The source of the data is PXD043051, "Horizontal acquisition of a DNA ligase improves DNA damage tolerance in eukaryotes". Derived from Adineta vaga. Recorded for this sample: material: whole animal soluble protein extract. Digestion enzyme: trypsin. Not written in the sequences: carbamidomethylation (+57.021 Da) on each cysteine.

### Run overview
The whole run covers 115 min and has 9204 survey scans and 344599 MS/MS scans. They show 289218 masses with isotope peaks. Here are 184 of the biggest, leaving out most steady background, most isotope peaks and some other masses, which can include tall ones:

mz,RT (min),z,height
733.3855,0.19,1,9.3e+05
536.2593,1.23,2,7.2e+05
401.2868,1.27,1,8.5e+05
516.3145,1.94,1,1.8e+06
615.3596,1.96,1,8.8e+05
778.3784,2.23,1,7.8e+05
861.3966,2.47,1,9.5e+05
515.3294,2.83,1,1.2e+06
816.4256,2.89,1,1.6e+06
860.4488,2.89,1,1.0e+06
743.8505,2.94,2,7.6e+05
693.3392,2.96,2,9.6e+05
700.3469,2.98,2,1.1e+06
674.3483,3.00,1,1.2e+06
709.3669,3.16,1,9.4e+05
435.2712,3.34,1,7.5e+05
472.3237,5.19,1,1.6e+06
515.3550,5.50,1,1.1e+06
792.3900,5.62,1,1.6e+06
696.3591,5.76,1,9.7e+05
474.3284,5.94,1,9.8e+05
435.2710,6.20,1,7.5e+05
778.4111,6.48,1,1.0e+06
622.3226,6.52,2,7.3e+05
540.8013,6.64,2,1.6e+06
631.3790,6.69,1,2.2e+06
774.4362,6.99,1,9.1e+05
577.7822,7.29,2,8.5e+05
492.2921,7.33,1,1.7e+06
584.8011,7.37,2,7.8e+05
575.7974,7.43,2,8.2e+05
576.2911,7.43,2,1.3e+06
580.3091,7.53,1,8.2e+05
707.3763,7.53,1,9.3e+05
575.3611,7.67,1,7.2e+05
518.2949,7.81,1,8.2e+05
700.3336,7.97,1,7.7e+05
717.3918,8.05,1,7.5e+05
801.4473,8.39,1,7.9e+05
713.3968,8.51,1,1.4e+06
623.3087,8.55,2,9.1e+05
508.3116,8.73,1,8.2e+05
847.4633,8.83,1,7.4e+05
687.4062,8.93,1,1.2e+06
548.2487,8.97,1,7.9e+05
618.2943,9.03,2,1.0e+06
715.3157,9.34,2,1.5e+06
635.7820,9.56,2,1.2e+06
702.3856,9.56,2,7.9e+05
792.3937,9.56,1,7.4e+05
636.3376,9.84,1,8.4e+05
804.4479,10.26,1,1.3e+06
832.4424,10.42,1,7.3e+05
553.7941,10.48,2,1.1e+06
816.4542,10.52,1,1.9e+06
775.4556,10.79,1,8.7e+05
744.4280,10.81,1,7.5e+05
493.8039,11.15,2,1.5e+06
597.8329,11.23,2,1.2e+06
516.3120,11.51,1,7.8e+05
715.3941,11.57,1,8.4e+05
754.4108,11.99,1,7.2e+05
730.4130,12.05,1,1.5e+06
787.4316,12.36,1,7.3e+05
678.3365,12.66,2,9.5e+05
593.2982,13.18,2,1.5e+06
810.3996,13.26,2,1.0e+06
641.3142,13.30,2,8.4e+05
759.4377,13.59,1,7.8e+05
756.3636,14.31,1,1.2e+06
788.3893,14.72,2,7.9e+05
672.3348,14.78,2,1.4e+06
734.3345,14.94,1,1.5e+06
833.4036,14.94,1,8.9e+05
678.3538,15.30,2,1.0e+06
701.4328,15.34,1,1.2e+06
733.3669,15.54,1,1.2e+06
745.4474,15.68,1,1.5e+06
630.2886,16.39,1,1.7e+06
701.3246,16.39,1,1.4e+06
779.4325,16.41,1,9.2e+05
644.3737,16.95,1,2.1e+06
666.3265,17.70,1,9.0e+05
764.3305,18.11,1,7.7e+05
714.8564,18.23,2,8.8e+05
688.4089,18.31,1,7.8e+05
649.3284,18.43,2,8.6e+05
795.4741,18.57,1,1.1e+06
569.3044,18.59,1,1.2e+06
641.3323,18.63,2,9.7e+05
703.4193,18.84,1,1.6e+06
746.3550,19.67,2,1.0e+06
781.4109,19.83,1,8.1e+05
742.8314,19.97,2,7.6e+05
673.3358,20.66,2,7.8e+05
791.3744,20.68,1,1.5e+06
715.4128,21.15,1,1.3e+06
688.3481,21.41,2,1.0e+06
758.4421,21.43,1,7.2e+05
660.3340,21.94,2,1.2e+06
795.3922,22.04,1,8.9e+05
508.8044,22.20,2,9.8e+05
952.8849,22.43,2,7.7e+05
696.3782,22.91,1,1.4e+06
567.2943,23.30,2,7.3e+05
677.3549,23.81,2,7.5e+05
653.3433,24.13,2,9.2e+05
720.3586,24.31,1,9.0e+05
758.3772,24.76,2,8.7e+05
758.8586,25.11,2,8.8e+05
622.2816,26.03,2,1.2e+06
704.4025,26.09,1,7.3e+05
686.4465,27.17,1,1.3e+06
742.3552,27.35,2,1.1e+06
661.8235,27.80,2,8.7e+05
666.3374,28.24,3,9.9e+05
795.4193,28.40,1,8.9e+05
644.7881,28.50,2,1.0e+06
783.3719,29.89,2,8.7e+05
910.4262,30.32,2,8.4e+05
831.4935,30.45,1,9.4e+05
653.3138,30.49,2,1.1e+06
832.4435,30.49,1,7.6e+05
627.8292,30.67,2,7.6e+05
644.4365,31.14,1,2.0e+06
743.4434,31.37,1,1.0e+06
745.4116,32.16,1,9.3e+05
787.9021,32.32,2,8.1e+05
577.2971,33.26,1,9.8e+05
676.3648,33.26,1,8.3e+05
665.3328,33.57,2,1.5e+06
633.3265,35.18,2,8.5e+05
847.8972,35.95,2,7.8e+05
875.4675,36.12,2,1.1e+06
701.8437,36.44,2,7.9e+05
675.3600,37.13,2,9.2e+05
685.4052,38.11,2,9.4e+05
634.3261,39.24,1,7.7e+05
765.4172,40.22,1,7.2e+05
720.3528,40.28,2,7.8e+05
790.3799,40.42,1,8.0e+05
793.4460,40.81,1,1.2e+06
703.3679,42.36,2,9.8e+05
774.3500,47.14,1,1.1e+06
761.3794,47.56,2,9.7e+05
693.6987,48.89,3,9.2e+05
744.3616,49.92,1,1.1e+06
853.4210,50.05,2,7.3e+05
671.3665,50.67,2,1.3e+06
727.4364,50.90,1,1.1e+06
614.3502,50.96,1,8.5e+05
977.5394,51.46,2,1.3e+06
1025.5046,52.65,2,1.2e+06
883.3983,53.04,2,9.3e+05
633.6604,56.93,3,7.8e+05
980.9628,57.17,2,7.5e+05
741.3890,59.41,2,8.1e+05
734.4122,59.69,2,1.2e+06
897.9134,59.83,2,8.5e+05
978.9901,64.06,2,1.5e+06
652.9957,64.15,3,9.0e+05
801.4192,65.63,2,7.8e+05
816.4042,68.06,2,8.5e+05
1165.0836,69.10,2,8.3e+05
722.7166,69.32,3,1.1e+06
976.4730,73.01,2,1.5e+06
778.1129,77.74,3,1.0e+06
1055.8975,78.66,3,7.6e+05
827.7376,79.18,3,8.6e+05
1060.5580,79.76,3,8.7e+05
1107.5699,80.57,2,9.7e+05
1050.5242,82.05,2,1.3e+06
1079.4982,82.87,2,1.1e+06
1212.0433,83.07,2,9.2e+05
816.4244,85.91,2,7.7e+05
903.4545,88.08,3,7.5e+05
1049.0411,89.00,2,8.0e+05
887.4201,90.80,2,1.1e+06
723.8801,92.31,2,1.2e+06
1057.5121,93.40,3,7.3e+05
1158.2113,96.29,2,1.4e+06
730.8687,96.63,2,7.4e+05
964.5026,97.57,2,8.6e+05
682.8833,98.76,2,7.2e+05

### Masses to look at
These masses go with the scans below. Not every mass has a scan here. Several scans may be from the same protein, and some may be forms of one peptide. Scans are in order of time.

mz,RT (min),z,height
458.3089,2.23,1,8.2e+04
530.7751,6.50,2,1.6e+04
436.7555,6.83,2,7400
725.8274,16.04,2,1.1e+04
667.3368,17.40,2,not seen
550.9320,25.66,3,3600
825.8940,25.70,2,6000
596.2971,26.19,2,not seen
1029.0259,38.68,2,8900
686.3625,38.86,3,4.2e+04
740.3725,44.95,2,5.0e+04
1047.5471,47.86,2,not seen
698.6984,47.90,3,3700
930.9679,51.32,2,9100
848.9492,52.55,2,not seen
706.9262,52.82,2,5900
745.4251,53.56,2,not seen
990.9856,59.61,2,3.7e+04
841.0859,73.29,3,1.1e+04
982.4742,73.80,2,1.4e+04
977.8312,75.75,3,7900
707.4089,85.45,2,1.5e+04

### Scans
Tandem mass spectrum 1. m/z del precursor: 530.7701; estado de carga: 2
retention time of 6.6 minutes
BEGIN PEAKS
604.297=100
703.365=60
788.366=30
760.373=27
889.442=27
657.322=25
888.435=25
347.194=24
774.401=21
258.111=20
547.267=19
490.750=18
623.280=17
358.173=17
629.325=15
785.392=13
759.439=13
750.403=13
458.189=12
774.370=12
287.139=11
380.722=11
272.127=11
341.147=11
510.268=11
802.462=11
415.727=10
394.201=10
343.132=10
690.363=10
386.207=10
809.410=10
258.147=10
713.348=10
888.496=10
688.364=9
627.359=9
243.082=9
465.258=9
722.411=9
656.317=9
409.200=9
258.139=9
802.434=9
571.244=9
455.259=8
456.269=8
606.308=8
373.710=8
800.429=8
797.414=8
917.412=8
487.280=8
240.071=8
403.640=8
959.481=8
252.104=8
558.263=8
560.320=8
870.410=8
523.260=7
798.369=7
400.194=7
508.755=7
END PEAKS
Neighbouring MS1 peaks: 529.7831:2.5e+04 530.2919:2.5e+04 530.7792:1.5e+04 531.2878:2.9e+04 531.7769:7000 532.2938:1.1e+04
Labelled peaks:
347.19 → y(3)
547.27 → y(5)
604.30 → y(6)
703.37 → y(7)
774.40 → y(8)
888.44 → y(9)
287.14 → b(3)
358.17 → b(4)
341.15 → b(4)-NH3
258.11 → int GEA
272.13 → int AEA
386.21 → int TNAV
889.44 → y(9) iso1
Proposed sequence: ATNAVGEAEAK, 90%
From: Ig-like domain-containing protein (EDS130_LOCUS40038, A0A815Q749, Adineta ricciae)

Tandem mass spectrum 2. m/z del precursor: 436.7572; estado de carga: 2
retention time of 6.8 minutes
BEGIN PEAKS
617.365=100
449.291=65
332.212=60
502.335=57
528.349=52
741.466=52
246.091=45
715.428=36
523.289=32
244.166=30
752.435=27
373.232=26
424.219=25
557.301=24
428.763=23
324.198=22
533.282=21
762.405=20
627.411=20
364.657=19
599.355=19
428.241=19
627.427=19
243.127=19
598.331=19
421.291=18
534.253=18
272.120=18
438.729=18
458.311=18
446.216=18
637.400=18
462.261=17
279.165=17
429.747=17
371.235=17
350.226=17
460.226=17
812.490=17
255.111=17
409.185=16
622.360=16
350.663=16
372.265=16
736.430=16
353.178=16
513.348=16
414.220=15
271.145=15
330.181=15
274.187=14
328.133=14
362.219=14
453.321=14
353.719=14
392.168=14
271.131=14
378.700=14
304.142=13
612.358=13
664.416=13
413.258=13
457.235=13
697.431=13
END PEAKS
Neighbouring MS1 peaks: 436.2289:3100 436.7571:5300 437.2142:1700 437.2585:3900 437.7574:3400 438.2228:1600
Labelled peaks:
244.17 → y(2)
372.27 → y(3)
528.35 → y(5)
627.41 → y(6)
741.47 → y(7)
371.24 → y(7)^2
246.09 → b(2)
453.32 → y(4)-H2O
328.13 → b(3)-NH3
428.24 → prec-NH3^2
Proposed sequence: MNVGVKPK, 75% / none of these, 25%
From: Ig-like domain-containing protein (EDS130_LOCUS40038, A0A815Q749, Adineta ricciae), if the peptide is right

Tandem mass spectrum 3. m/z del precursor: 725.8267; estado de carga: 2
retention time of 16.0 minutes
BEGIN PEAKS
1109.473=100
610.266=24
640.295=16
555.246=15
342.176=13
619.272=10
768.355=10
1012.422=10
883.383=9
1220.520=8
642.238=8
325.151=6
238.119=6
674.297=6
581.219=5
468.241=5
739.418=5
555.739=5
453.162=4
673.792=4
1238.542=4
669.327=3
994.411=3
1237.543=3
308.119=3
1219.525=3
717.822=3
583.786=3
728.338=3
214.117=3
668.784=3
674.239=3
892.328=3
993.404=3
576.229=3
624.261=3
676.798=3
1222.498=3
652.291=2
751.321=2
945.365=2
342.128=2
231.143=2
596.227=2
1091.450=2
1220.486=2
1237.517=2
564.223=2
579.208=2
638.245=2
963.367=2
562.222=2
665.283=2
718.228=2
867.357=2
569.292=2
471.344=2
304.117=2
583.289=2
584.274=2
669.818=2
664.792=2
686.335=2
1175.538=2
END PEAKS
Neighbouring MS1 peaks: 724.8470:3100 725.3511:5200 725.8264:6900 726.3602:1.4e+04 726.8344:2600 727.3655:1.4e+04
Labelled peaks:
468.24 → y(4)
640.30 → y(6)
768.36 → y(7)
883.38 → y(8)
1012.42 → y(9)
1109.47 → y(10)
555.25 → y(10)^2
1237.54 → y(11)
619.27 → y(11)^2
214.12 → b(2)
342.18 → b(3)
751.32 → y(7)-NH3
994.41 → y(9)-H2O
1091.45 → y(10)-H2O
1219.53 → y(11)-H2O
1220.52 → y(11)-NH3
610.27 → y(11)-H2O^2
325.15 → b(3)-NH3
665.28 → b(6)-H2O
342.13 → int PED
642.24 → int PEDQGD
1238.54 → y(11) iso1
Proposed sequence: NVQPEDQGDYSAK, 99%
From: Ig-like domain-containing protein (EDS130_LOCUS40038, A0A815Q749, Adineta ricciae)

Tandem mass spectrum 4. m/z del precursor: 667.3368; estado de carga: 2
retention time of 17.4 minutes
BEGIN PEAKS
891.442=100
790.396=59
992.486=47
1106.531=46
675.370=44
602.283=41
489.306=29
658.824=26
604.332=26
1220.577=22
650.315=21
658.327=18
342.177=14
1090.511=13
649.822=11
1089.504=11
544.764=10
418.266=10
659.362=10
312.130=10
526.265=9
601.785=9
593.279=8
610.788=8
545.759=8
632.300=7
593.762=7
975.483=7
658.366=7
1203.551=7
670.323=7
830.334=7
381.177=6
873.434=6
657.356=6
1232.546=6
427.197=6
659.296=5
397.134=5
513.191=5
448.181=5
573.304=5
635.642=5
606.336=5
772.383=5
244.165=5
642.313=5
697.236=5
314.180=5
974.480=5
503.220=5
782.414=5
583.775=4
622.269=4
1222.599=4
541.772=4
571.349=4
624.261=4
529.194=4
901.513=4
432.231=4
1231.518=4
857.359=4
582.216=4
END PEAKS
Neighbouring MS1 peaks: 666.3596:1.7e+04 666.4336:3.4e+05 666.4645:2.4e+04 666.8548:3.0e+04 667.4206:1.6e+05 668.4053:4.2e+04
Labelled peaks:
418.27 → y(4)
489.31 → y(5)
604.33 → y(6)
675.37 → y(7)
790.40 → y(8)
891.44 → y(9)
992.49 → y(10)
1106.53 → y(11)
1220.58 → y(12)
610.79 → y(12)^2
342.18 → b(3)
659.30 → b(6)
657.36 → y(7)-H2O
772.38 → y(8)-H2O
873.43 → y(9)-H2O
974.48 → y(10)-H2O
1089.50 → y(11)-NH3
544.76 → y(11)-H2O^2
1203.55 → y(12)-NH3
601.79 → y(12)-H2O^2
602.28 → y(12)-NH3^2
526.27 → b(5)-H2O
314.18 → a(3)
658.33 → prec-H2O^2
658.82 → prec-NH3^2
1090.51 → y(11)-NH3 iso1
Proposed sequence: INNTTDADAGTIK, 99%
From: Ig-like domain-containing protein (EDS130_LOCUS40038, A0A815Q749, Adineta ricciae)

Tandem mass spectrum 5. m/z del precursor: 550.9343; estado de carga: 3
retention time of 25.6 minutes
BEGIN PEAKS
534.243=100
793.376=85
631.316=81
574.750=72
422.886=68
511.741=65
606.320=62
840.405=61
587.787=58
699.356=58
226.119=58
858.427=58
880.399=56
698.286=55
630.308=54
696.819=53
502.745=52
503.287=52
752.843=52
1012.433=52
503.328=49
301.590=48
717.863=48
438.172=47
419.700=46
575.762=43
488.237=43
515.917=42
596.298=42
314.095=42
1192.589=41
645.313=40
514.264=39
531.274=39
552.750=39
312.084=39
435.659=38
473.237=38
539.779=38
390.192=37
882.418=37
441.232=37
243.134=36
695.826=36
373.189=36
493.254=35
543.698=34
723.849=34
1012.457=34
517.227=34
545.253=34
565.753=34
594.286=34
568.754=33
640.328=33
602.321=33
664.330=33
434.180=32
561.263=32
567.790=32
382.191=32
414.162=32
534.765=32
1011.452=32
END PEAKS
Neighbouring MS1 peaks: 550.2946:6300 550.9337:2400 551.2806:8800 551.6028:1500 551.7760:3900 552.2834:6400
Labelled peaks:
390.19 → y(3)
503.29 → y(4)
858.43 → y(7)
567.79 → y(9)^2
596.30 → y(10)^2
717.86 → y(12)^2
517.23 → b(5)
630.31 → b(6)
793.38 → b(7)
880.40 → b(8)
1011.45 → b(9)
574.75 → b(10)^2
695.83 → b(12)^2
752.84 → b(13)^2
840.41 → y(7)-H2O
587.79 → y(10)-NH3^2
314.10 → b(3)-H2O
565.75 → b(10)-H2O^2
602.32 → a(6)
545.25 → prec-NH3^3
382.19 → int MHI
1012.46 → b(9) iso1
Proposed sequence: SEDKGLYSMHIENK, 50% / SEDKGIYSMHIENK, 50%
The I/L forms fit the peaks equally well.
From: Ig-like domain-containing protein (EDS130_LOCUS40038, A0A815Q749, Adineta ricciae)

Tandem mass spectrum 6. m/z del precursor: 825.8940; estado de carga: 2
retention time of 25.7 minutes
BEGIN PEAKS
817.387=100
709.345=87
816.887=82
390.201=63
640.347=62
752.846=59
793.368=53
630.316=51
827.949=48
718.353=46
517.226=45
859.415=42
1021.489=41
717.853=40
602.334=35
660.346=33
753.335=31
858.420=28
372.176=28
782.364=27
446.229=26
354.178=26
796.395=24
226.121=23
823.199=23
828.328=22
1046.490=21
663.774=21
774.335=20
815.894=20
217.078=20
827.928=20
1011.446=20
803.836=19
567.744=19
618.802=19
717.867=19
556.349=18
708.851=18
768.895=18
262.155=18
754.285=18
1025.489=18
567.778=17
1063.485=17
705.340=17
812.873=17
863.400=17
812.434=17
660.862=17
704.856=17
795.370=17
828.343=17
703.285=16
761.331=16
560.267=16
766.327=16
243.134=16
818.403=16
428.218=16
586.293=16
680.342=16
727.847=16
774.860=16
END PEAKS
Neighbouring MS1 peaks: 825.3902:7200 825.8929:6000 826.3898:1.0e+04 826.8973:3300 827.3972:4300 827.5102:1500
Labelled peaks:
390.20 → y(3)
640.35 → y(5)
858.42 → y(7)
1021.49 → y(8)
567.78 → y(9)^2
660.35 → y(11)^2
717.85 → y(12)^2
782.36 → y(13)^2
217.08 → b(2)
517.23 → b(5)
630.32 → b(6)
793.37 → b(7)
1011.45 → b(9)
752.85 → b(13)^2
708.85 → y(12)-H2O^2
709.35 → y(12)-NH3^2
816.89 → prec-H2O^2
817.39 → prec-NH3^2
243.13 → int IE
718.35 → y(12)^2 iso1
Proposed sequence: SEDKGLYSMHIENK, 50% / SEDKGIYSMHIENK, 50%
The I/L forms fit the peaks equally well.
From: Ig-like domain-containing protein (EDS130_LOCUS40038, A0A815Q749, Adineta ricciae)

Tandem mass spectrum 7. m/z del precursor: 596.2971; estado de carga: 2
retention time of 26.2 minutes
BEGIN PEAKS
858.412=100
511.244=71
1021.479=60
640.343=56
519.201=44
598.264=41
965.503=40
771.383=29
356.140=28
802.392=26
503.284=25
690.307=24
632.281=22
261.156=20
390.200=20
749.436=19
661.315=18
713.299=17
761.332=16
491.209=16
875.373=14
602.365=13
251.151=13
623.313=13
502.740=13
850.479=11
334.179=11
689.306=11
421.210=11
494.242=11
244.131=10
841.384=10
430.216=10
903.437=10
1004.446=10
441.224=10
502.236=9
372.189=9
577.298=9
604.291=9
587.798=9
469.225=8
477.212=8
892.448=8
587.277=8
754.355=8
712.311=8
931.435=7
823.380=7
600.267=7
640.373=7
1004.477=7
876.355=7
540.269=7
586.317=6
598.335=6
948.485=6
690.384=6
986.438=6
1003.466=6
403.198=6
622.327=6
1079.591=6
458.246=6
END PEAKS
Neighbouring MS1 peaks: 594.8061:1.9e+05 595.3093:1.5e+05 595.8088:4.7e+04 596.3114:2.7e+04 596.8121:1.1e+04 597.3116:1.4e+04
Labelled peaks:
261.16 → y(2)
390.20 → y(3)
503.28 → y(4)
640.34 → y(5)
771.38 → y(6)
858.41 → y(7)
1021.48 → y(8)
511.24 → y(8)^2
334.18 → b(3)
421.21 → b(4)
689.31 → b(6)
802.39 → b(7)
931.44 → b(8)
244.13 → y(2)-NH3
372.19 → y(3)-H2O
622.33 → y(5)-H2O
623.31 → y(5)-NH3
754.36 → y(6)-NH3
841.38 → y(7)-NH3
1003.47 → y(8)-H2O
1004.45 → y(8)-NH3
502.24 → y(8)-H2O^2
403.20 → b(4)-H2O
661.32 → a(6)
903.44 → a(8)
251.15 → int HI
356.14 → int SMH
469.23 → int SMHI
519.20 → int YSMH
1004.48 → y(8)-H2O iso1
Proposed sequence: GLYSMHIENK, 50% / GIYSMHIENK, 50%
The I/L forms fit the peaks equally well.
From: Ig-like domain-containing protein (EDS130_LOCUS40038, A0A815Q749, Adineta ricciae)

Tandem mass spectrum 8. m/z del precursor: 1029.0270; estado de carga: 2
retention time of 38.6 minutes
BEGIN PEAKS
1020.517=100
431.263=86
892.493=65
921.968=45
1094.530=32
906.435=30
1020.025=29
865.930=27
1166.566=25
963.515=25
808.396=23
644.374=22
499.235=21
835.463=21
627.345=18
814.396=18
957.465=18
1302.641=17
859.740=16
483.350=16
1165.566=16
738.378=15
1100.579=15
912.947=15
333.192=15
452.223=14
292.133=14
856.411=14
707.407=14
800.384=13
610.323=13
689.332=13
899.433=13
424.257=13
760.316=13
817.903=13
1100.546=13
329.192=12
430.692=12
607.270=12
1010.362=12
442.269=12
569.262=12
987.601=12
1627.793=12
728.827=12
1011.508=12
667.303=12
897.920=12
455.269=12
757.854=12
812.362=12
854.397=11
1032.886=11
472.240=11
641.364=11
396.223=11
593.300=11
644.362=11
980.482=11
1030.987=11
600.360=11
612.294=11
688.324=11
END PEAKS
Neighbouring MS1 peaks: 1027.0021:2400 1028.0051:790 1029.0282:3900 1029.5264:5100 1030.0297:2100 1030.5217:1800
Labelled peaks:
431.26 → y(4)
707.41 → y(6)
835.46 → y(7)
892.49 → y(8)
963.52 → y(9)
1100.58 → y(10)
1302.64 → y(12)
808.40 → y(15)^2
921.97 → y(17)^2
442.27 → b(4)
627.35 → b(6)
957.47 → b(9)
1094.53 → b(10)
1165.57 → b(11)
906.44 → b(17)^2
856.41 → y(16)-H2O^2
912.95 → y(17)-H2O^2
424.26 → b(4)-H2O
610.32 → b(6)-NH3
738.38 → b(7)-NH3
667.30 → b(13)-NH3^2
897.92 → b(17)-NH3^2
1020.03 → prec-H2O^2
1020.52 → prec-NH3^2
Proposed sequence: LTINNAQSDHAGQYIANVK, 99%
From: Ig-like domain-containing protein (EDS130_LOCUS40038, A0A815Q749, Adineta ricciae)

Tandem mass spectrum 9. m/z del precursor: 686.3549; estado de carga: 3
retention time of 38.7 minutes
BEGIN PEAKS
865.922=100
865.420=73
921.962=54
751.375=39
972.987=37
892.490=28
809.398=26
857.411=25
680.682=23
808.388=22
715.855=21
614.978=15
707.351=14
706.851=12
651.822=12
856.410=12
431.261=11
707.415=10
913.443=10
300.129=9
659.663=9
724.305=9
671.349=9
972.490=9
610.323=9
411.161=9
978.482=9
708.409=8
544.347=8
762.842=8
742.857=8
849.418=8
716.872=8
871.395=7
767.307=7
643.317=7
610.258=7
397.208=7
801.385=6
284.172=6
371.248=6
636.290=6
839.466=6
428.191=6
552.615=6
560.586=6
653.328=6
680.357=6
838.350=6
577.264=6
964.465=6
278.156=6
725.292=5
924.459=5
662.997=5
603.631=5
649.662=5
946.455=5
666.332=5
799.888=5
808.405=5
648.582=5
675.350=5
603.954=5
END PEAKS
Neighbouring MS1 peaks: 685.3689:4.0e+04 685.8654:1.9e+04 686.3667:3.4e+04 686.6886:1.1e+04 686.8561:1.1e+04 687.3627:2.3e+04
The same neutral mass as scan 8, in a different charge state and at about the same time. Recurring here: scan 8's y(4), y(6), y(8), y(15)^2 and y(17)^2.
Labelled peaks:
431.26 → y(4)
544.35 → y(5)
707.42 → y(6)
892.49 → y(8)
651.82 → y(12)^2
715.86 → y(13)^2
751.38 → y(14)^2
808.39 → y(15)^2
865.42 → y(16)^2
921.96 → y(17)^2
614.98 → y(17)^3
972.49 → y(18)^2
849.42 → b(16)^2
643.32 → y(12)-NH3^2
706.85 → y(13)-H2O^2
707.35 → y(13)-NH3^2
742.86 → y(14)-NH3^2
799.89 → y(15)-NH3^2
856.41 → y(16)-H2O^2
913.44 → y(17)-NH3^2
610.32 → b(6)-NH3
680.36 → prec-H2O^3
680.68 → prec-NH3^3
300.13 → int NNA
411.16 → int SDHA
428.19 → int NNAQ
865.92 → y(16)^2 iso1
Proposed sequence: LTINNAQSDHAGQYIANVK, 99%
From: Ig-like domain-containing protein (EDS130_LOCUS40038, A0A815Q749, Adineta ricciae)

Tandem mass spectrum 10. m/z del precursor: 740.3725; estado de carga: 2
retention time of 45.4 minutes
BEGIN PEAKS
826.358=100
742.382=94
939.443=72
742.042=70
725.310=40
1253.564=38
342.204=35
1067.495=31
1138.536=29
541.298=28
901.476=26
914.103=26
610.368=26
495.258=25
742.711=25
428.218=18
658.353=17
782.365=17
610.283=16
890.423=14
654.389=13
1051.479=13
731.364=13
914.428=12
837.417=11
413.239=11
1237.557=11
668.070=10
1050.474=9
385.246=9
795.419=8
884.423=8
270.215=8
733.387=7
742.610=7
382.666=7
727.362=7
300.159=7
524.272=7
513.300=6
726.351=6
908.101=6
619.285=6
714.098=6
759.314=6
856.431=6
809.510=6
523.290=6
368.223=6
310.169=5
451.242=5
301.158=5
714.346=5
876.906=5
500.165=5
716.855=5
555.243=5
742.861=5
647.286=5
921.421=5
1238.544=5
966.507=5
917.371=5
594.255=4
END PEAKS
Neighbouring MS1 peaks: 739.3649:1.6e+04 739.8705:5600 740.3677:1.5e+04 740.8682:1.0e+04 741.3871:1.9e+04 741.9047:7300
Labelled peaks:
495.26 → y(4)
610.28 → y(5)
725.31 → y(6)
826.36 → y(7)
939.44 → y(8)
1067.50 → y(9)
1138.54 → y(10)
1253.56 → y(11)
342.20 → b(3)
413.24 → b(4)
541.30 → b(5)
654.39 → b(6)
1050.47 → y(9)-NH3
523.29 → b(5)-H2O
524.27 → b(5)-NH3
385.25 → a(4)
513.30 → a(5)
731.36 → prec-H2O^2
Proposed sequence: ILDAQLTDDGQYK, 99%
From: Ig-like domain-containing protein (EDS130_LOCUS40038, A0A815Q749, Adineta ricciae)

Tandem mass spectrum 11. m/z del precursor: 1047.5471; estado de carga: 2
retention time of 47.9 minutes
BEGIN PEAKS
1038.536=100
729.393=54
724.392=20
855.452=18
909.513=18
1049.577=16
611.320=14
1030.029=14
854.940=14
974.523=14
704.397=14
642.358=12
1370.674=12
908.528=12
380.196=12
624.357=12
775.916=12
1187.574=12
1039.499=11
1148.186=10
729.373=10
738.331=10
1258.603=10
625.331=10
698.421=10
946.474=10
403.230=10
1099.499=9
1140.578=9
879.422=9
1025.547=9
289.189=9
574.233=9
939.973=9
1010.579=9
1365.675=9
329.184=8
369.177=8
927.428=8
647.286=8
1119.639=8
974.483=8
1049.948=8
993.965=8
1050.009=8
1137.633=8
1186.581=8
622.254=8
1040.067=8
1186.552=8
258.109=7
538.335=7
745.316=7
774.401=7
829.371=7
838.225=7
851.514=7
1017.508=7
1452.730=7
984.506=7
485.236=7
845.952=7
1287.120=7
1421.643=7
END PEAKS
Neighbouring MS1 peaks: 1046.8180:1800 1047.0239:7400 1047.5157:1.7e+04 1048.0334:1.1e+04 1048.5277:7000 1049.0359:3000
Labelled peaks:
289.19 → y(3)
403.23 → y(4)
642.36 → y(7)
729.39 → y(8)
1186.58 → y(12)
1370.67 → y(14)
854.94 → y(17)^2
258.11 → b(2)
611.32 → b(5)
724.39 → b(6)
908.53 → b(8)
1365.68 → b(12)
1452.73 → b(13)
974.48 → b(19)^2
625.33 → y(7)-NH3
845.95 → y(17)-H2O^2
974.52 → y(19)-NH3^2
369.18 → b(3)-NH3
1038.54 → prec-H2O^2
Proposed sequence: EQKPQILADLNDSPAANAAK, 99%
From: Ig-like domain-containing protein (EDS130_LOCUS40038, A0A815Q749, Adineta ricciae)

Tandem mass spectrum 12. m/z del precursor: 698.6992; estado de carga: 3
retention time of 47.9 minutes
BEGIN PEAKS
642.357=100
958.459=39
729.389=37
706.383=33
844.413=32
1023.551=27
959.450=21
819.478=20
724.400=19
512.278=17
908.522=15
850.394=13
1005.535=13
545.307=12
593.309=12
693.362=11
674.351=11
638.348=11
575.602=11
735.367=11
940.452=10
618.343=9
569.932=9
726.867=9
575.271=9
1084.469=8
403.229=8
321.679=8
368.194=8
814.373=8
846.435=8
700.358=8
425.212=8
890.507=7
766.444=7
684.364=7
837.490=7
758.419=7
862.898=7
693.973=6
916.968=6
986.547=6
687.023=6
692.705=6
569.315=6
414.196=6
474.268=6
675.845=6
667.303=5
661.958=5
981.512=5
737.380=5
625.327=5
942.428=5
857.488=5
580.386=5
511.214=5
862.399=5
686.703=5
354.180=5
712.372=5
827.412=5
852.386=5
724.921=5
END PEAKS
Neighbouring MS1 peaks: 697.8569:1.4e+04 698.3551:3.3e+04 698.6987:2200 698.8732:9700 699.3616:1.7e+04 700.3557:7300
The same neutral mass as scan 11, at another charge and at about the same time. Shared peaks include that scan's b(6), b(8), y(4), y(7) and y(8).
Labelled peaks:
403.23 → y(4)
474.27 → y(5)
545.31 → y(6)
642.36 → y(7)
321.68 → y(7)^2
729.39 → y(8)
844.41 → y(9)
958.46 → y(10)
724.40 → b(6)
837.49 → b(7)
908.52 → b(8)
1023.55 → b(9)
512.28 → b(9)^2
726.87 → b(13)^2
846.44 → b(16)^2
625.33 → y(7)-NH3
414.20 → y(9)-NH3^2
940.45 → y(10)-H2O
368.19 → b(3)-H2O
593.31 → b(5)-H2O
706.38 → b(6)-H2O
819.48 → b(7)-H2O
890.51 → b(8)-H2O
1005.54 → b(9)-H2O
674.35 → b(12)-H2O^2
354.18 → int PAAN
425.21 → int PAANA
638.35 → int PQILAD
Proposed sequence: EQKPQILADLNDSPAANAAK, 99%
From: Ig-like domain-containing protein (EDS130_LOCUS40038, A0A815Q749, Adineta ricciae)

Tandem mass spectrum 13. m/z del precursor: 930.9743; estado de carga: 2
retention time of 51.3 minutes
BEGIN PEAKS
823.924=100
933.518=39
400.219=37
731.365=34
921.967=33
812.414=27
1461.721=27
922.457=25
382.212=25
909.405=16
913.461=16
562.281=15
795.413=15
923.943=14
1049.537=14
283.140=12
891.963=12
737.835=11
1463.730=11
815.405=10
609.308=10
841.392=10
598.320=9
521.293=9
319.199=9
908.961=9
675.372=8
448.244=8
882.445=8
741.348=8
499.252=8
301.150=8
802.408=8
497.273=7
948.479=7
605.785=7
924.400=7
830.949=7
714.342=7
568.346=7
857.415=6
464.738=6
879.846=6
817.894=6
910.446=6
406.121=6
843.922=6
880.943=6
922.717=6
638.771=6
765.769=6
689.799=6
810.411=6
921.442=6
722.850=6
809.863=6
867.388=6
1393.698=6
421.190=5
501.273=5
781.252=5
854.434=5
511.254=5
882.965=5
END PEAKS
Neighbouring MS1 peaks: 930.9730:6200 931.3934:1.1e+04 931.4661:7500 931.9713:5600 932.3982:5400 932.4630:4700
Labelled peaks:
319.20 → y(3)
448.24 → y(4)
562.28 → y(5)
675.37 → y(6)
948.48 → y(8)
1049.54 → y(9)
1461.72 → y(13)
731.37 → y(13)^2
795.41 → y(14)^2
823.92 → y(15)^2
400.22 → b(4)
497.27 → b(5)
598.32 → b(6)
812.41 → b(8)
913.46 → b(9)
722.85 → y(13)-NH3^2
815.41 → y(15)-NH3^2
382.21 → b(4)-H2O
921.97 → prec-H2O^2
922.46 → prec-NH3^2
301.15 → int DGK
Proposed sequence: VDGKPTDVTCLLNETAK, 99%
From: Ig-like domain-containing protein (EDS130_LOCUS40038, A0A815Q749, Adineta ricciae)

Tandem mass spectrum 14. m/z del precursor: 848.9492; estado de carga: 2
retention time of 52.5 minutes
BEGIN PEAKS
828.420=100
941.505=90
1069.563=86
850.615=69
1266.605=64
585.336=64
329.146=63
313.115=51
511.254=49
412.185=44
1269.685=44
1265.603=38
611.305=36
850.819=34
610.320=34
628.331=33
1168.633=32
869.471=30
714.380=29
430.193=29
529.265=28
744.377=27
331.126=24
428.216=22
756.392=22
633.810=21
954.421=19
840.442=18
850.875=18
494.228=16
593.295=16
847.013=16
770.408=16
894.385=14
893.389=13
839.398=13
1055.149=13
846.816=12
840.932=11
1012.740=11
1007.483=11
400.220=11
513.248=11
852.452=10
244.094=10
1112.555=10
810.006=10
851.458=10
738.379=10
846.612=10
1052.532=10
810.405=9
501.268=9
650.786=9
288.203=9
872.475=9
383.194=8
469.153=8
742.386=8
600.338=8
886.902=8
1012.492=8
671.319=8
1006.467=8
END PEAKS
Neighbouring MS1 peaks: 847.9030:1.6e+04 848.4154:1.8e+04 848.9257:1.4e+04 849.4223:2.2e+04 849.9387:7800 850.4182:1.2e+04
Labelled peaks:
288.20 → y(2)
585.34 → y(5)
714.38 → y(6)
828.42 → y(7)
941.51 → y(8)
1069.56 → y(9)
1168.63 → y(10)
1269.69 → y(11)
742.39 → y(13)^2
329.15 → b(3)
428.22 → b(4)
529.27 → b(5)
628.33 → b(6)
756.39 → b(7)
869.47 → b(8)
1112.56 → b(10)
400.22 → y(3)-NH3
810.41 → y(7)-H2O
1052.53 → y(9)-NH3
511.25 → b(5)-H2O
610.32 → b(6)-H2O
611.31 → b(6)-NH3
738.38 → b(7)-H2O
851.46 → b(8)-H2O
852.45 → b(8)-NH3
501.27 → a(5)
600.34 → a(6)
840.44 → prec-NH3^2
244.09 → int NE
412.19 → int NEPA
430.19 → int NDVT
Proposed sequence: VNDVTVQINEPAELR, 99%
From: Ig-like domain-containing protein (EDS130_LOCUS40038, A0A815Q749, Adineta ricciae)

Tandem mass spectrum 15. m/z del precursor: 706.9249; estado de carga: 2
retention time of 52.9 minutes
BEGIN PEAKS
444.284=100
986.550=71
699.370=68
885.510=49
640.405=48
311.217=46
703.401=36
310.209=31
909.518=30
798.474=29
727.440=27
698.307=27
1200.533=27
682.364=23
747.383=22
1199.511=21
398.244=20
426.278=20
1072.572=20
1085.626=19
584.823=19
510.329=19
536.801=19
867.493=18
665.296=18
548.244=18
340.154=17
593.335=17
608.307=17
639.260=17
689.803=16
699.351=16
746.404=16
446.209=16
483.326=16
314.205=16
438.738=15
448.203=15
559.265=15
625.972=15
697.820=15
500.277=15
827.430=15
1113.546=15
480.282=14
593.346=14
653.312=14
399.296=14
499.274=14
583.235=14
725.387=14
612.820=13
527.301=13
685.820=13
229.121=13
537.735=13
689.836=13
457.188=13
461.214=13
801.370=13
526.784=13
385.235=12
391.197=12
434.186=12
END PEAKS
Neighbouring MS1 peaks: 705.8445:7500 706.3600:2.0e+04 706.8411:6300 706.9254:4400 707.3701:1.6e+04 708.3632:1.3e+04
Labelled peaks:
444.28 → y(4)
640.41 → y(6)
727.44 → y(7)
798.47 → y(8)
885.51 → y(9)
986.55 → y(10)
1085.63 → y(11)
426.28 → y(4)-H2O
867.49 → y(9)-H2O
310.21 → b(3)-H2O
510.33 → b(5)-H2O
Proposed sequence: LTIVTSASPVPTVK, 99%
From: Ig-like domain-containing protein (EDS130_LOCUS40038, A0A815Q749, Adineta ricciae)

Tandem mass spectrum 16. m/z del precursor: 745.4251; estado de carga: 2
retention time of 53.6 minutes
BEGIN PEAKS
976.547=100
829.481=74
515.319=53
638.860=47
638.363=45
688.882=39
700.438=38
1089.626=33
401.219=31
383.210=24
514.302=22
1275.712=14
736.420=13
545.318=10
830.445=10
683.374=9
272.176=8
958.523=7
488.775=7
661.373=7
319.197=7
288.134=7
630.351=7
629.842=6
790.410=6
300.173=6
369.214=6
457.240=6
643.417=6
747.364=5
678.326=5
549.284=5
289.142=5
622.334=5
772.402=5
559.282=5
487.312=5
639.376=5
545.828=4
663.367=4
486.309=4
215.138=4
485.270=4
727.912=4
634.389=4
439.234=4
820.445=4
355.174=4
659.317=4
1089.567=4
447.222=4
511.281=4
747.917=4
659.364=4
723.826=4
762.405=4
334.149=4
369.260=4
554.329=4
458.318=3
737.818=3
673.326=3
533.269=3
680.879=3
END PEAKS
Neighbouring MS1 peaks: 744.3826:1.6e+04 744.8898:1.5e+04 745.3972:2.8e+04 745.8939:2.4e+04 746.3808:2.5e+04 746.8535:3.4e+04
Labelled peaks:
319.20 → y(3)
515.32 → y(5)
643.42 → y(6)
700.44 → y(7)
829.48 → y(8)
976.55 → y(9)
488.78 → y(9)^2
1089.63 → y(10)
545.32 → y(10)^2
1275.71 → y(11)
638.36 → y(11)^2
688.88 → y(12)^2
215.14 → b(2)
401.22 → b(3)
514.30 → b(4)
661.37 → b(5)
790.41 → b(6)
958.52 → y(9)-H2O
629.84 → y(11)-NH3^2
383.21 → b(3)-H2O
772.40 → b(6)-H2O
663.37 → b(12)-H2O^2
486.31 → a(4)
736.42 → prec-H2O^2
272.18 → int WL-CO
288.13 → int TW
300.17 → int WL
369.21 → int PVTA
447.22 → int LFEG
638.86 → y(11)^2 iso1
Proposed sequence: ITWLFEGKPVTAK, 99%
From: Ig-like domain-containing protein (EDS130_LOCUS40038, A0A815Q749, Adineta ricciae)

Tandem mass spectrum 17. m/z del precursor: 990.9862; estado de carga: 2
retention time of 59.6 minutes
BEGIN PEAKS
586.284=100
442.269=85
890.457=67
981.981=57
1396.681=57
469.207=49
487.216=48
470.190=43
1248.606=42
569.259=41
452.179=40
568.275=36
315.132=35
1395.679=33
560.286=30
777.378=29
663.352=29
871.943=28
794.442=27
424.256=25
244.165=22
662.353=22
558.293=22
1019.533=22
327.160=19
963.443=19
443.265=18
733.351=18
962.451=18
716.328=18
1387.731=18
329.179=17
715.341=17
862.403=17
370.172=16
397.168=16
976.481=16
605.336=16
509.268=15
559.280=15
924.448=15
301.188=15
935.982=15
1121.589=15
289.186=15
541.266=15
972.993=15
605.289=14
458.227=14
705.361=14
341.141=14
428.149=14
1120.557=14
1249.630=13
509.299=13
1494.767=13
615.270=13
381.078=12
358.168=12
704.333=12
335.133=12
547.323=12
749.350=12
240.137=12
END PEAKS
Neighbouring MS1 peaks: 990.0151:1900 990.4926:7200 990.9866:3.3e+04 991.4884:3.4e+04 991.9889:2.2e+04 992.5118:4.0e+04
Labelled peaks:
244.17 → y(2)
442.27 → y(4)
605.34 → y(5)
662.35 → y(6)
777.38 → y(7)
890.46 → y(8)
1494.77 → y(13)
315.13 → b(3)
487.22 → b(5)
586.28 → b(6)
733.35 → b(7)
862.40 → b(8)
963.44 → b(9)
424.26 → y(4)-H2O
469.21 → b(5)-H2O
470.19 → b(5)-NH3
568.28 → b(6)-H2O
569.26 → b(6)-NH3
715.34 → b(7)-H2O
716.33 → b(7)-NH3
558.29 → a(6)
705.36 → a(7)
981.98 → prec-H2O^2
Proposed sequence: QGETAVFETKIDGYPTPK, 90%
From: Ig-like domain-containing protein (EDS130_LOCUS40038, A0A815Q749, Adineta ricciae)

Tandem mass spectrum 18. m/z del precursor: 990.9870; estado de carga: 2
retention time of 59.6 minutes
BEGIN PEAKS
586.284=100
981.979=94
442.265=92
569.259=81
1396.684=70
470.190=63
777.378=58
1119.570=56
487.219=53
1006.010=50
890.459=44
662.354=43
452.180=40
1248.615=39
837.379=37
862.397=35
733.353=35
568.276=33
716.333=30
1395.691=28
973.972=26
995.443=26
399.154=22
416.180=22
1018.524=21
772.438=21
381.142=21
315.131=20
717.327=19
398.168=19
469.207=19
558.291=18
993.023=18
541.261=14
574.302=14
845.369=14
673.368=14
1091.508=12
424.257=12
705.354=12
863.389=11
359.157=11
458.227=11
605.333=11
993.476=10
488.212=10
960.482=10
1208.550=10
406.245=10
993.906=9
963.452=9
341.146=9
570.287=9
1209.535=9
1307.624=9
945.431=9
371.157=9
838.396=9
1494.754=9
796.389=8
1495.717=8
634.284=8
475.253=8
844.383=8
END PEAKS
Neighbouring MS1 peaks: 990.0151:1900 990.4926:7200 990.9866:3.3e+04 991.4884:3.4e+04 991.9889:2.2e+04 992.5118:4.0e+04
The same precursor as scan 17 and at about the same time. Recurring here: that scan's b(7), b(8), b(9), y(4), y(5), y(6), y(7) and y(8).
Labelled peaks:
442.27 → y(4)
605.33 → y(5)
662.35 → y(6)
777.38 → y(7)
890.46 → y(8)
315.13 → b(3)
416.18 → b(4)
487.22 → b(5)
586.28 → b(6)
733.35 → b(7)
862.40 → b(8)
963.45 → b(9)
424.26 → y(4)-H2O
398.17 → b(4)-H2O
399.15 → b(4)-NH3
469.21 → b(5)-H2O
470.19 → b(5)-NH3
568.28 → b(6)-H2O
569.26 → b(6)-NH3
716.33 → b(7)-NH3
844.38 → b(8)-H2O
845.37 → b(8)-NH3
945.43 → b(9)-H2O
558.29 → a(6)
705.35 → a(7)
359.16 → int GETA
Proposed sequence: QGETAVFETKIDGYPTPK, 90%
From: Ig-like domain-containing protein (EDS130_LOCUS40038, A0A815Q749, Adineta ricciae)

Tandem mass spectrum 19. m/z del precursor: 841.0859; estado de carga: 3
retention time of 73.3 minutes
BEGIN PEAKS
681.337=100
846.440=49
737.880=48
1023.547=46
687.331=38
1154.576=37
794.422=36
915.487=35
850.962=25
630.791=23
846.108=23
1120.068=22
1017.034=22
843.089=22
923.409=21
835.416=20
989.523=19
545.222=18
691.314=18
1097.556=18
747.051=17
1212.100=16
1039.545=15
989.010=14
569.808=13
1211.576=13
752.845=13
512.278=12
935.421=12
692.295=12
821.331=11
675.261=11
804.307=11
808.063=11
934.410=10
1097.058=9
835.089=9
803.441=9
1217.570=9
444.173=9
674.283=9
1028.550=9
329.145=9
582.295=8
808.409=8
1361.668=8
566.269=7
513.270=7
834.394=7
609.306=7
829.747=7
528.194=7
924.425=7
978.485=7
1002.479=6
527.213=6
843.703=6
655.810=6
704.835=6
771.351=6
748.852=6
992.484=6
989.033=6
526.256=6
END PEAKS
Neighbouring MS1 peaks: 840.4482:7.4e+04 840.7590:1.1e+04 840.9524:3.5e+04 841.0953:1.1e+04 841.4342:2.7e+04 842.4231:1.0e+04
Labelled peaks:
794.42 → y(14)^2
850.96 → y(15)^2
915.49 → y(16)^2
989.01 → y(17)^2
1039.55 → y(18)^2
1097.06 → y(19)^2
1154.58 → y(20)^2
1211.58 → y(21)^2
808.06 → y(21)^3
329.15 → b(3)
444.17 → b(4)
545.22 → b(5)
692.30 → b(6)
821.33 → b(7)
934.41 → b(8)
527.21 → b(5)-H2O
528.19 → b(5)-NH3
674.28 → b(6)-H2O
675.26 → b(6)-NH3
804.31 → b(7)-NH3
1097.56 → b(20)-H2O^2
835.09 → prec-H2O^3
835.42 → prec-NH3^3
935.42 → b(8) iso1
Proposed sequence: VNDDTFELVIP(+15.99)NVKPDDQGVYK, 20% / VNDDTFELVIPNVKP(+15.99)DDQGVYK, 15% / none of these, 65%
Too few site-determining ions to place the modification firmly.
From: Ig-like domain-containing protein (EDS130_LOCUS40038, A0A815Q749, Adineta ricciae), if the peptide is right

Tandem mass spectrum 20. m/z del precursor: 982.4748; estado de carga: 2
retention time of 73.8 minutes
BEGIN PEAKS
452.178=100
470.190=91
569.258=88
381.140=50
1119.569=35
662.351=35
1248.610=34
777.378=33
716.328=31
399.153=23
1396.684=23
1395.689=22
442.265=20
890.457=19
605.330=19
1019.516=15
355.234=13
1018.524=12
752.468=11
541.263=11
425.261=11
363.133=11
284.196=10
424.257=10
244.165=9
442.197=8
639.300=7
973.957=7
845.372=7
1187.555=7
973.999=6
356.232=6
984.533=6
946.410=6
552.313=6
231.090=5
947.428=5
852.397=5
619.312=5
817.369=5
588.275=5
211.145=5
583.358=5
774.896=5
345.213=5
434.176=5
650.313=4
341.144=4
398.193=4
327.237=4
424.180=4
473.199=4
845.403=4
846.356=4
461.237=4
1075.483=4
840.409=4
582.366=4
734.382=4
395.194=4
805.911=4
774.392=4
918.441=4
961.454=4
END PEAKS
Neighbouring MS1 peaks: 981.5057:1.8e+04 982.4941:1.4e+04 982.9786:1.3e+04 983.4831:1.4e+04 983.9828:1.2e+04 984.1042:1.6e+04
Relative to scan 17, this peptide measures about 17.02 Da lighter. Shared peaks include scan 17's y(2), y(4), y(5), y(6), y(7) and y(8). Moved by the same mass: that scan's b(5) to 470.19, b(6) to 569.26, b(7) to 716.33, b(8) to 845.37, b(9) to 946.41.
Labelled peaks:
244.17 → y(2)
345.21 → y(3)
442.27 → y(4)
605.33 → y(5)
662.35 → y(6)
777.38 → y(7)
890.46 → y(8)
399.15 → b(4)
470.19 → b(5)
569.26 → b(6)
716.33 → b(7)
845.37 → b(8)
946.41 → b(9)
424.26 → y(4)-H2O
774.90 → y(14)-NH3^2
918.44 → y(17)-NH3^2
381.14 → b(4)-H2O
452.18 → b(5)-H2O
852.40 → b(16)-NH3^2
541.26 → a(6)
817.37 → a(8)
973.96 → prec-NH3^2
Proposed sequence: (-17.03)-QGETAVFETKIDGYPTPK, 90%
From: Ig-like domain-containing protein (EDS130_LOCUS40038, A0A815Q749, Adineta ricciae)

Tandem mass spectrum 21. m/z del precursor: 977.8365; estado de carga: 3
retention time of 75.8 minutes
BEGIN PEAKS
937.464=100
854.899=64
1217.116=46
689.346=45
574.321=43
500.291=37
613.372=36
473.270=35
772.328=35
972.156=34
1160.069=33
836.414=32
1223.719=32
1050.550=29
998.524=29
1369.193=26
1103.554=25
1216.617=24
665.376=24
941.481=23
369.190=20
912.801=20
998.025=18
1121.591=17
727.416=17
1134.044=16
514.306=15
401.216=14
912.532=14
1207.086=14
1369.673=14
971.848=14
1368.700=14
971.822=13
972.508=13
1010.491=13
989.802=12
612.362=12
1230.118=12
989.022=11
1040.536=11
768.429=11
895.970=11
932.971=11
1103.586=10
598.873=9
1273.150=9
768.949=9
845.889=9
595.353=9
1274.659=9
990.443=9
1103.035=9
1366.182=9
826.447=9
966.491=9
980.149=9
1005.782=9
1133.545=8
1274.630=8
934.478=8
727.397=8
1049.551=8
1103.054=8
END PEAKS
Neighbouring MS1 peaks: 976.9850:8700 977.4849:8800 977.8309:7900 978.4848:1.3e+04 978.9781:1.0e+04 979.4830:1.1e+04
Labelled peaks:
1216.62 → y(12)
854.90 → y(17)^2
1010.49 → y(20)^2
1103.05 → y(22)^2
1160.07 → y(23)^2
1273.15 → y(25)^2
1366.18 → y(26)^2
500.29 → b(4)
613.37 → b(5)
727.42 → b(6)
912.53 → b(8)
1223.72 → b(11)
612.36 → b(11)^2
845.89 → y(17)-H2O^2
369.19 → b(3)-H2O
595.35 → b(5)-H2O
971.85 → prec-H2O^3
972.16 → prec-NH3^3
401.22 → int TWL
514.31 → int TWLL
Proposed sequence: VTWLLNGKPLTPKDGAQVELNAATGDAK and an aluminium ion in place of three protons (+23.958 Da), position not fixed by the fragments, 40% / none of these, 60%
From: Ig-like domain-containing protein (EDS130_LOCUS40038, A0A815Q749, Adineta ricciae), if the peptide is right

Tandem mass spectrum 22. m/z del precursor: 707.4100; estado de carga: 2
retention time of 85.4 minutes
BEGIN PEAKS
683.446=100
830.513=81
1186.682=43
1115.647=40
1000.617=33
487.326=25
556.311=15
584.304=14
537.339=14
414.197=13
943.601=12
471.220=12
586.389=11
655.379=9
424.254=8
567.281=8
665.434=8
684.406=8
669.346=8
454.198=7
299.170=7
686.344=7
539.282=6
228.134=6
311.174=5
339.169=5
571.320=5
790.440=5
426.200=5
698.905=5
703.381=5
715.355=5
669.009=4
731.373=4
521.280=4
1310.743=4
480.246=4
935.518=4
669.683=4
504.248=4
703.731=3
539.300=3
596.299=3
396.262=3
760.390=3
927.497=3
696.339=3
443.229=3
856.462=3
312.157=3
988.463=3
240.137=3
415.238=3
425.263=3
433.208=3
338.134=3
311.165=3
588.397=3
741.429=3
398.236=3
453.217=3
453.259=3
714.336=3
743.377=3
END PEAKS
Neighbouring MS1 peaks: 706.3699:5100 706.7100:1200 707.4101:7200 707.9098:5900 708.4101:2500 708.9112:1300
Labelled peaks:
487.33 → y(5)
586.39 → y(6)
683.45 → y(7)
830.51 → y(8)
943.60 → y(9)
1000.62 → y(10)
1115.65 → y(11)
1186.68 → y(12)
228.13 → b(2)
299.17 → b(3)
414.20 → b(4)
471.22 → b(5)
584.30 → b(6)
731.37 → b(7)
927.50 → b(9)
454.20 → b(5)-NH3
567.28 → b(6)-NH3
556.31 → a(6)
703.38 → a(7)
311.17 → int PVGG
424.25 → int PVGGI
433.21 → int DGLF
537.34 → int PVGGIL
Proposed sequence: NLADGLFPVGGILK, 99%
From: Ig-like domain-containing protein (EDS130_LOCUS40038, A0A815Q749, Adineta ricciae)

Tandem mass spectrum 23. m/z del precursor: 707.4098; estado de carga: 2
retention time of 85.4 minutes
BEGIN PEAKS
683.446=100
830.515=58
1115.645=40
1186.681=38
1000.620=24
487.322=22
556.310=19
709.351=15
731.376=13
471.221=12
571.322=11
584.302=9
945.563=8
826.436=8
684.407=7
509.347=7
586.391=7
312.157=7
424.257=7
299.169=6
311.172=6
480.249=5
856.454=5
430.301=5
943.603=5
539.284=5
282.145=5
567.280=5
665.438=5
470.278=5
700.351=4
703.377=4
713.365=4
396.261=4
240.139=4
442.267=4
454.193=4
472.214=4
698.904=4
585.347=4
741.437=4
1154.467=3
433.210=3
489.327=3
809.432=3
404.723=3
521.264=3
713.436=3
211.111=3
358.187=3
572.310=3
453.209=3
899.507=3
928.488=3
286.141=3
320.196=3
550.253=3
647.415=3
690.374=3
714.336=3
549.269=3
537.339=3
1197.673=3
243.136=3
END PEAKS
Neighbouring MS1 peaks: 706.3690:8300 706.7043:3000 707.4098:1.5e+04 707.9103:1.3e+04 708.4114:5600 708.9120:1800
Same precursor as scan 22 and at about the same time. The peaks in common include scan 22's y(5), y(6), y(7), y(8), y(9), y(10), y(11) and y(12).
Labelled peaks:
430.30 → y(4)
487.32 → y(5)
586.39 → y(6)
683.45 → y(7)
830.52 → y(8)
943.60 → y(9)
1000.62 → y(10)
1115.65 → y(11)
1186.68 → y(12)
299.17 → b(3)
471.22 → b(5)
584.30 → b(6)
731.38 → b(7)
211.11 → b(2)-NH3
282.15 → b(3)-NH3
453.21 → b(5)-H2O
454.19 → b(5)-NH3
567.28 → b(6)-NH3
713.37 → b(7)-H2O
714.34 → b(7)-NH3
556.31 → a(6)
703.38 → a(7)
698.90 → prec-NH3^2
286.14 → int DGL
311.17 → int PVGG
424.26 → int PVGGI
433.21 → int DGLF
537.34 → int PVGGIL
Proposed sequence: NLADGLFPVGGILK, 99%
From: Ig-like domain-containing protein (EDS130_LOCUS40038, A0A815Q749, Adineta ricciae)

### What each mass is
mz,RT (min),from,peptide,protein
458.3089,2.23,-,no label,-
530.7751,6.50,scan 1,ATNAVGEAEAK,Ig-like domain-containing protein (A0A815Q749)
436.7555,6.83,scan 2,MNVGVKPK (uncertain),"Ig-like domain-containing protein (A0A815Q749), if the peptide is right"
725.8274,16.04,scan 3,NVQPEDQGDYSAK,Ig-like domain-containing protein (A0A815Q749)
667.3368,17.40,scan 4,INNTTDADAGTIK,Ig-like domain-containing protein (A0A815Q749)
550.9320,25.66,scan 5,SEDKGLYSMHIENK (I or L uncertain),Ig-like domain-containing protein (A0A815Q749)
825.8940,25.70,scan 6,SEDKGLYSMHIENK (I or L uncertain),Ig-like domain-containing protein (A0A815Q749)
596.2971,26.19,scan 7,GLYSMHIENK (I or L uncertain),Ig-like domain-containing protein (A0A815Q749)
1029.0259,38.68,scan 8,LTINNAQSDHAGQYIANVK,Ig-like domain-containing protein (A0A815Q749)
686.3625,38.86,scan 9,LTINNAQSDHAGQYIANVK,Ig-like domain-containing protein (A0A815Q749)
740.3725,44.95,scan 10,ILDAQLTDDGQYK,Ig-like domain-containing protein (A0A815Q749)
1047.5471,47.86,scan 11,EQKPQILADLNDSPAANAAK,Ig-like domain-containing protein (A0A815Q749)
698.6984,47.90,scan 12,EQKPQILADLNDSPAANAAK,Ig-like domain-containing protein (A0A815Q749)
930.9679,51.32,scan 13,VDGKPTDVTCLLNETAK,Ig-like domain-containing protein (A0A815Q749)
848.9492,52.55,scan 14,VNDVTVQINEPAELR,Ig-like domain-containing protein (A0A815Q749)
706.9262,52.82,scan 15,LTIVTSASPVPTVK,Ig-like domain-containing protein (A0A815Q749)
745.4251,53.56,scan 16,ITWLFEGKPVTAK,Ig-like domain-containing protein (A0A815Q749)
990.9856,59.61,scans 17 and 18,QGETAVFETKIDGYPTPK,Ig-like domain-containing protein (A0A815Q749)
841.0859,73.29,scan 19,VNDDTFELVIP(+15.99)NVKPDDQGVYK (only a guess),"Ig-like domain-containing protein (A0A815Q749), if the peptide is right"
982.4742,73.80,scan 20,(-17.03)-QGETAVFETKIDGYPTPK,Ig-like domain-containing protein (A0A815Q749)
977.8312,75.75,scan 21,"VTWLLNGKPLTPKDGAQVELNAATGDAK and an aluminium ion in place of three protons (+23.958 Da), position not fixed by the fragments (only a guess)","Ig-like domain-containing protein (A0A815Q749), if the peptide is right"
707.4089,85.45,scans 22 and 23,NLADGLFPVGGILK,Ig-like domain-containing protein (A0A815Q749)

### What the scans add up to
- Scans 1, 3, 4, 5, 6, 7, 8, 9, 10, 11, 12, 13, 14, 15, 16, 17, 18, 20, 22 and 23: 14 peptides of Ig-like domain-containing protein (EDS130_LOCUS40038, A0A815Q749, Adineta ricciae). These scans cover residues 6998-7010, 7514-7527, 9245-9259, 9466-9478, 9812-9828, 10694-10707, 11599-11612, 11626-11645, 11885-11897, 11977-11995, 12183-12193, 12269-12281 and 12315-12332 of its 18656 residues. Scans 2, 19 and 21 may belong here too.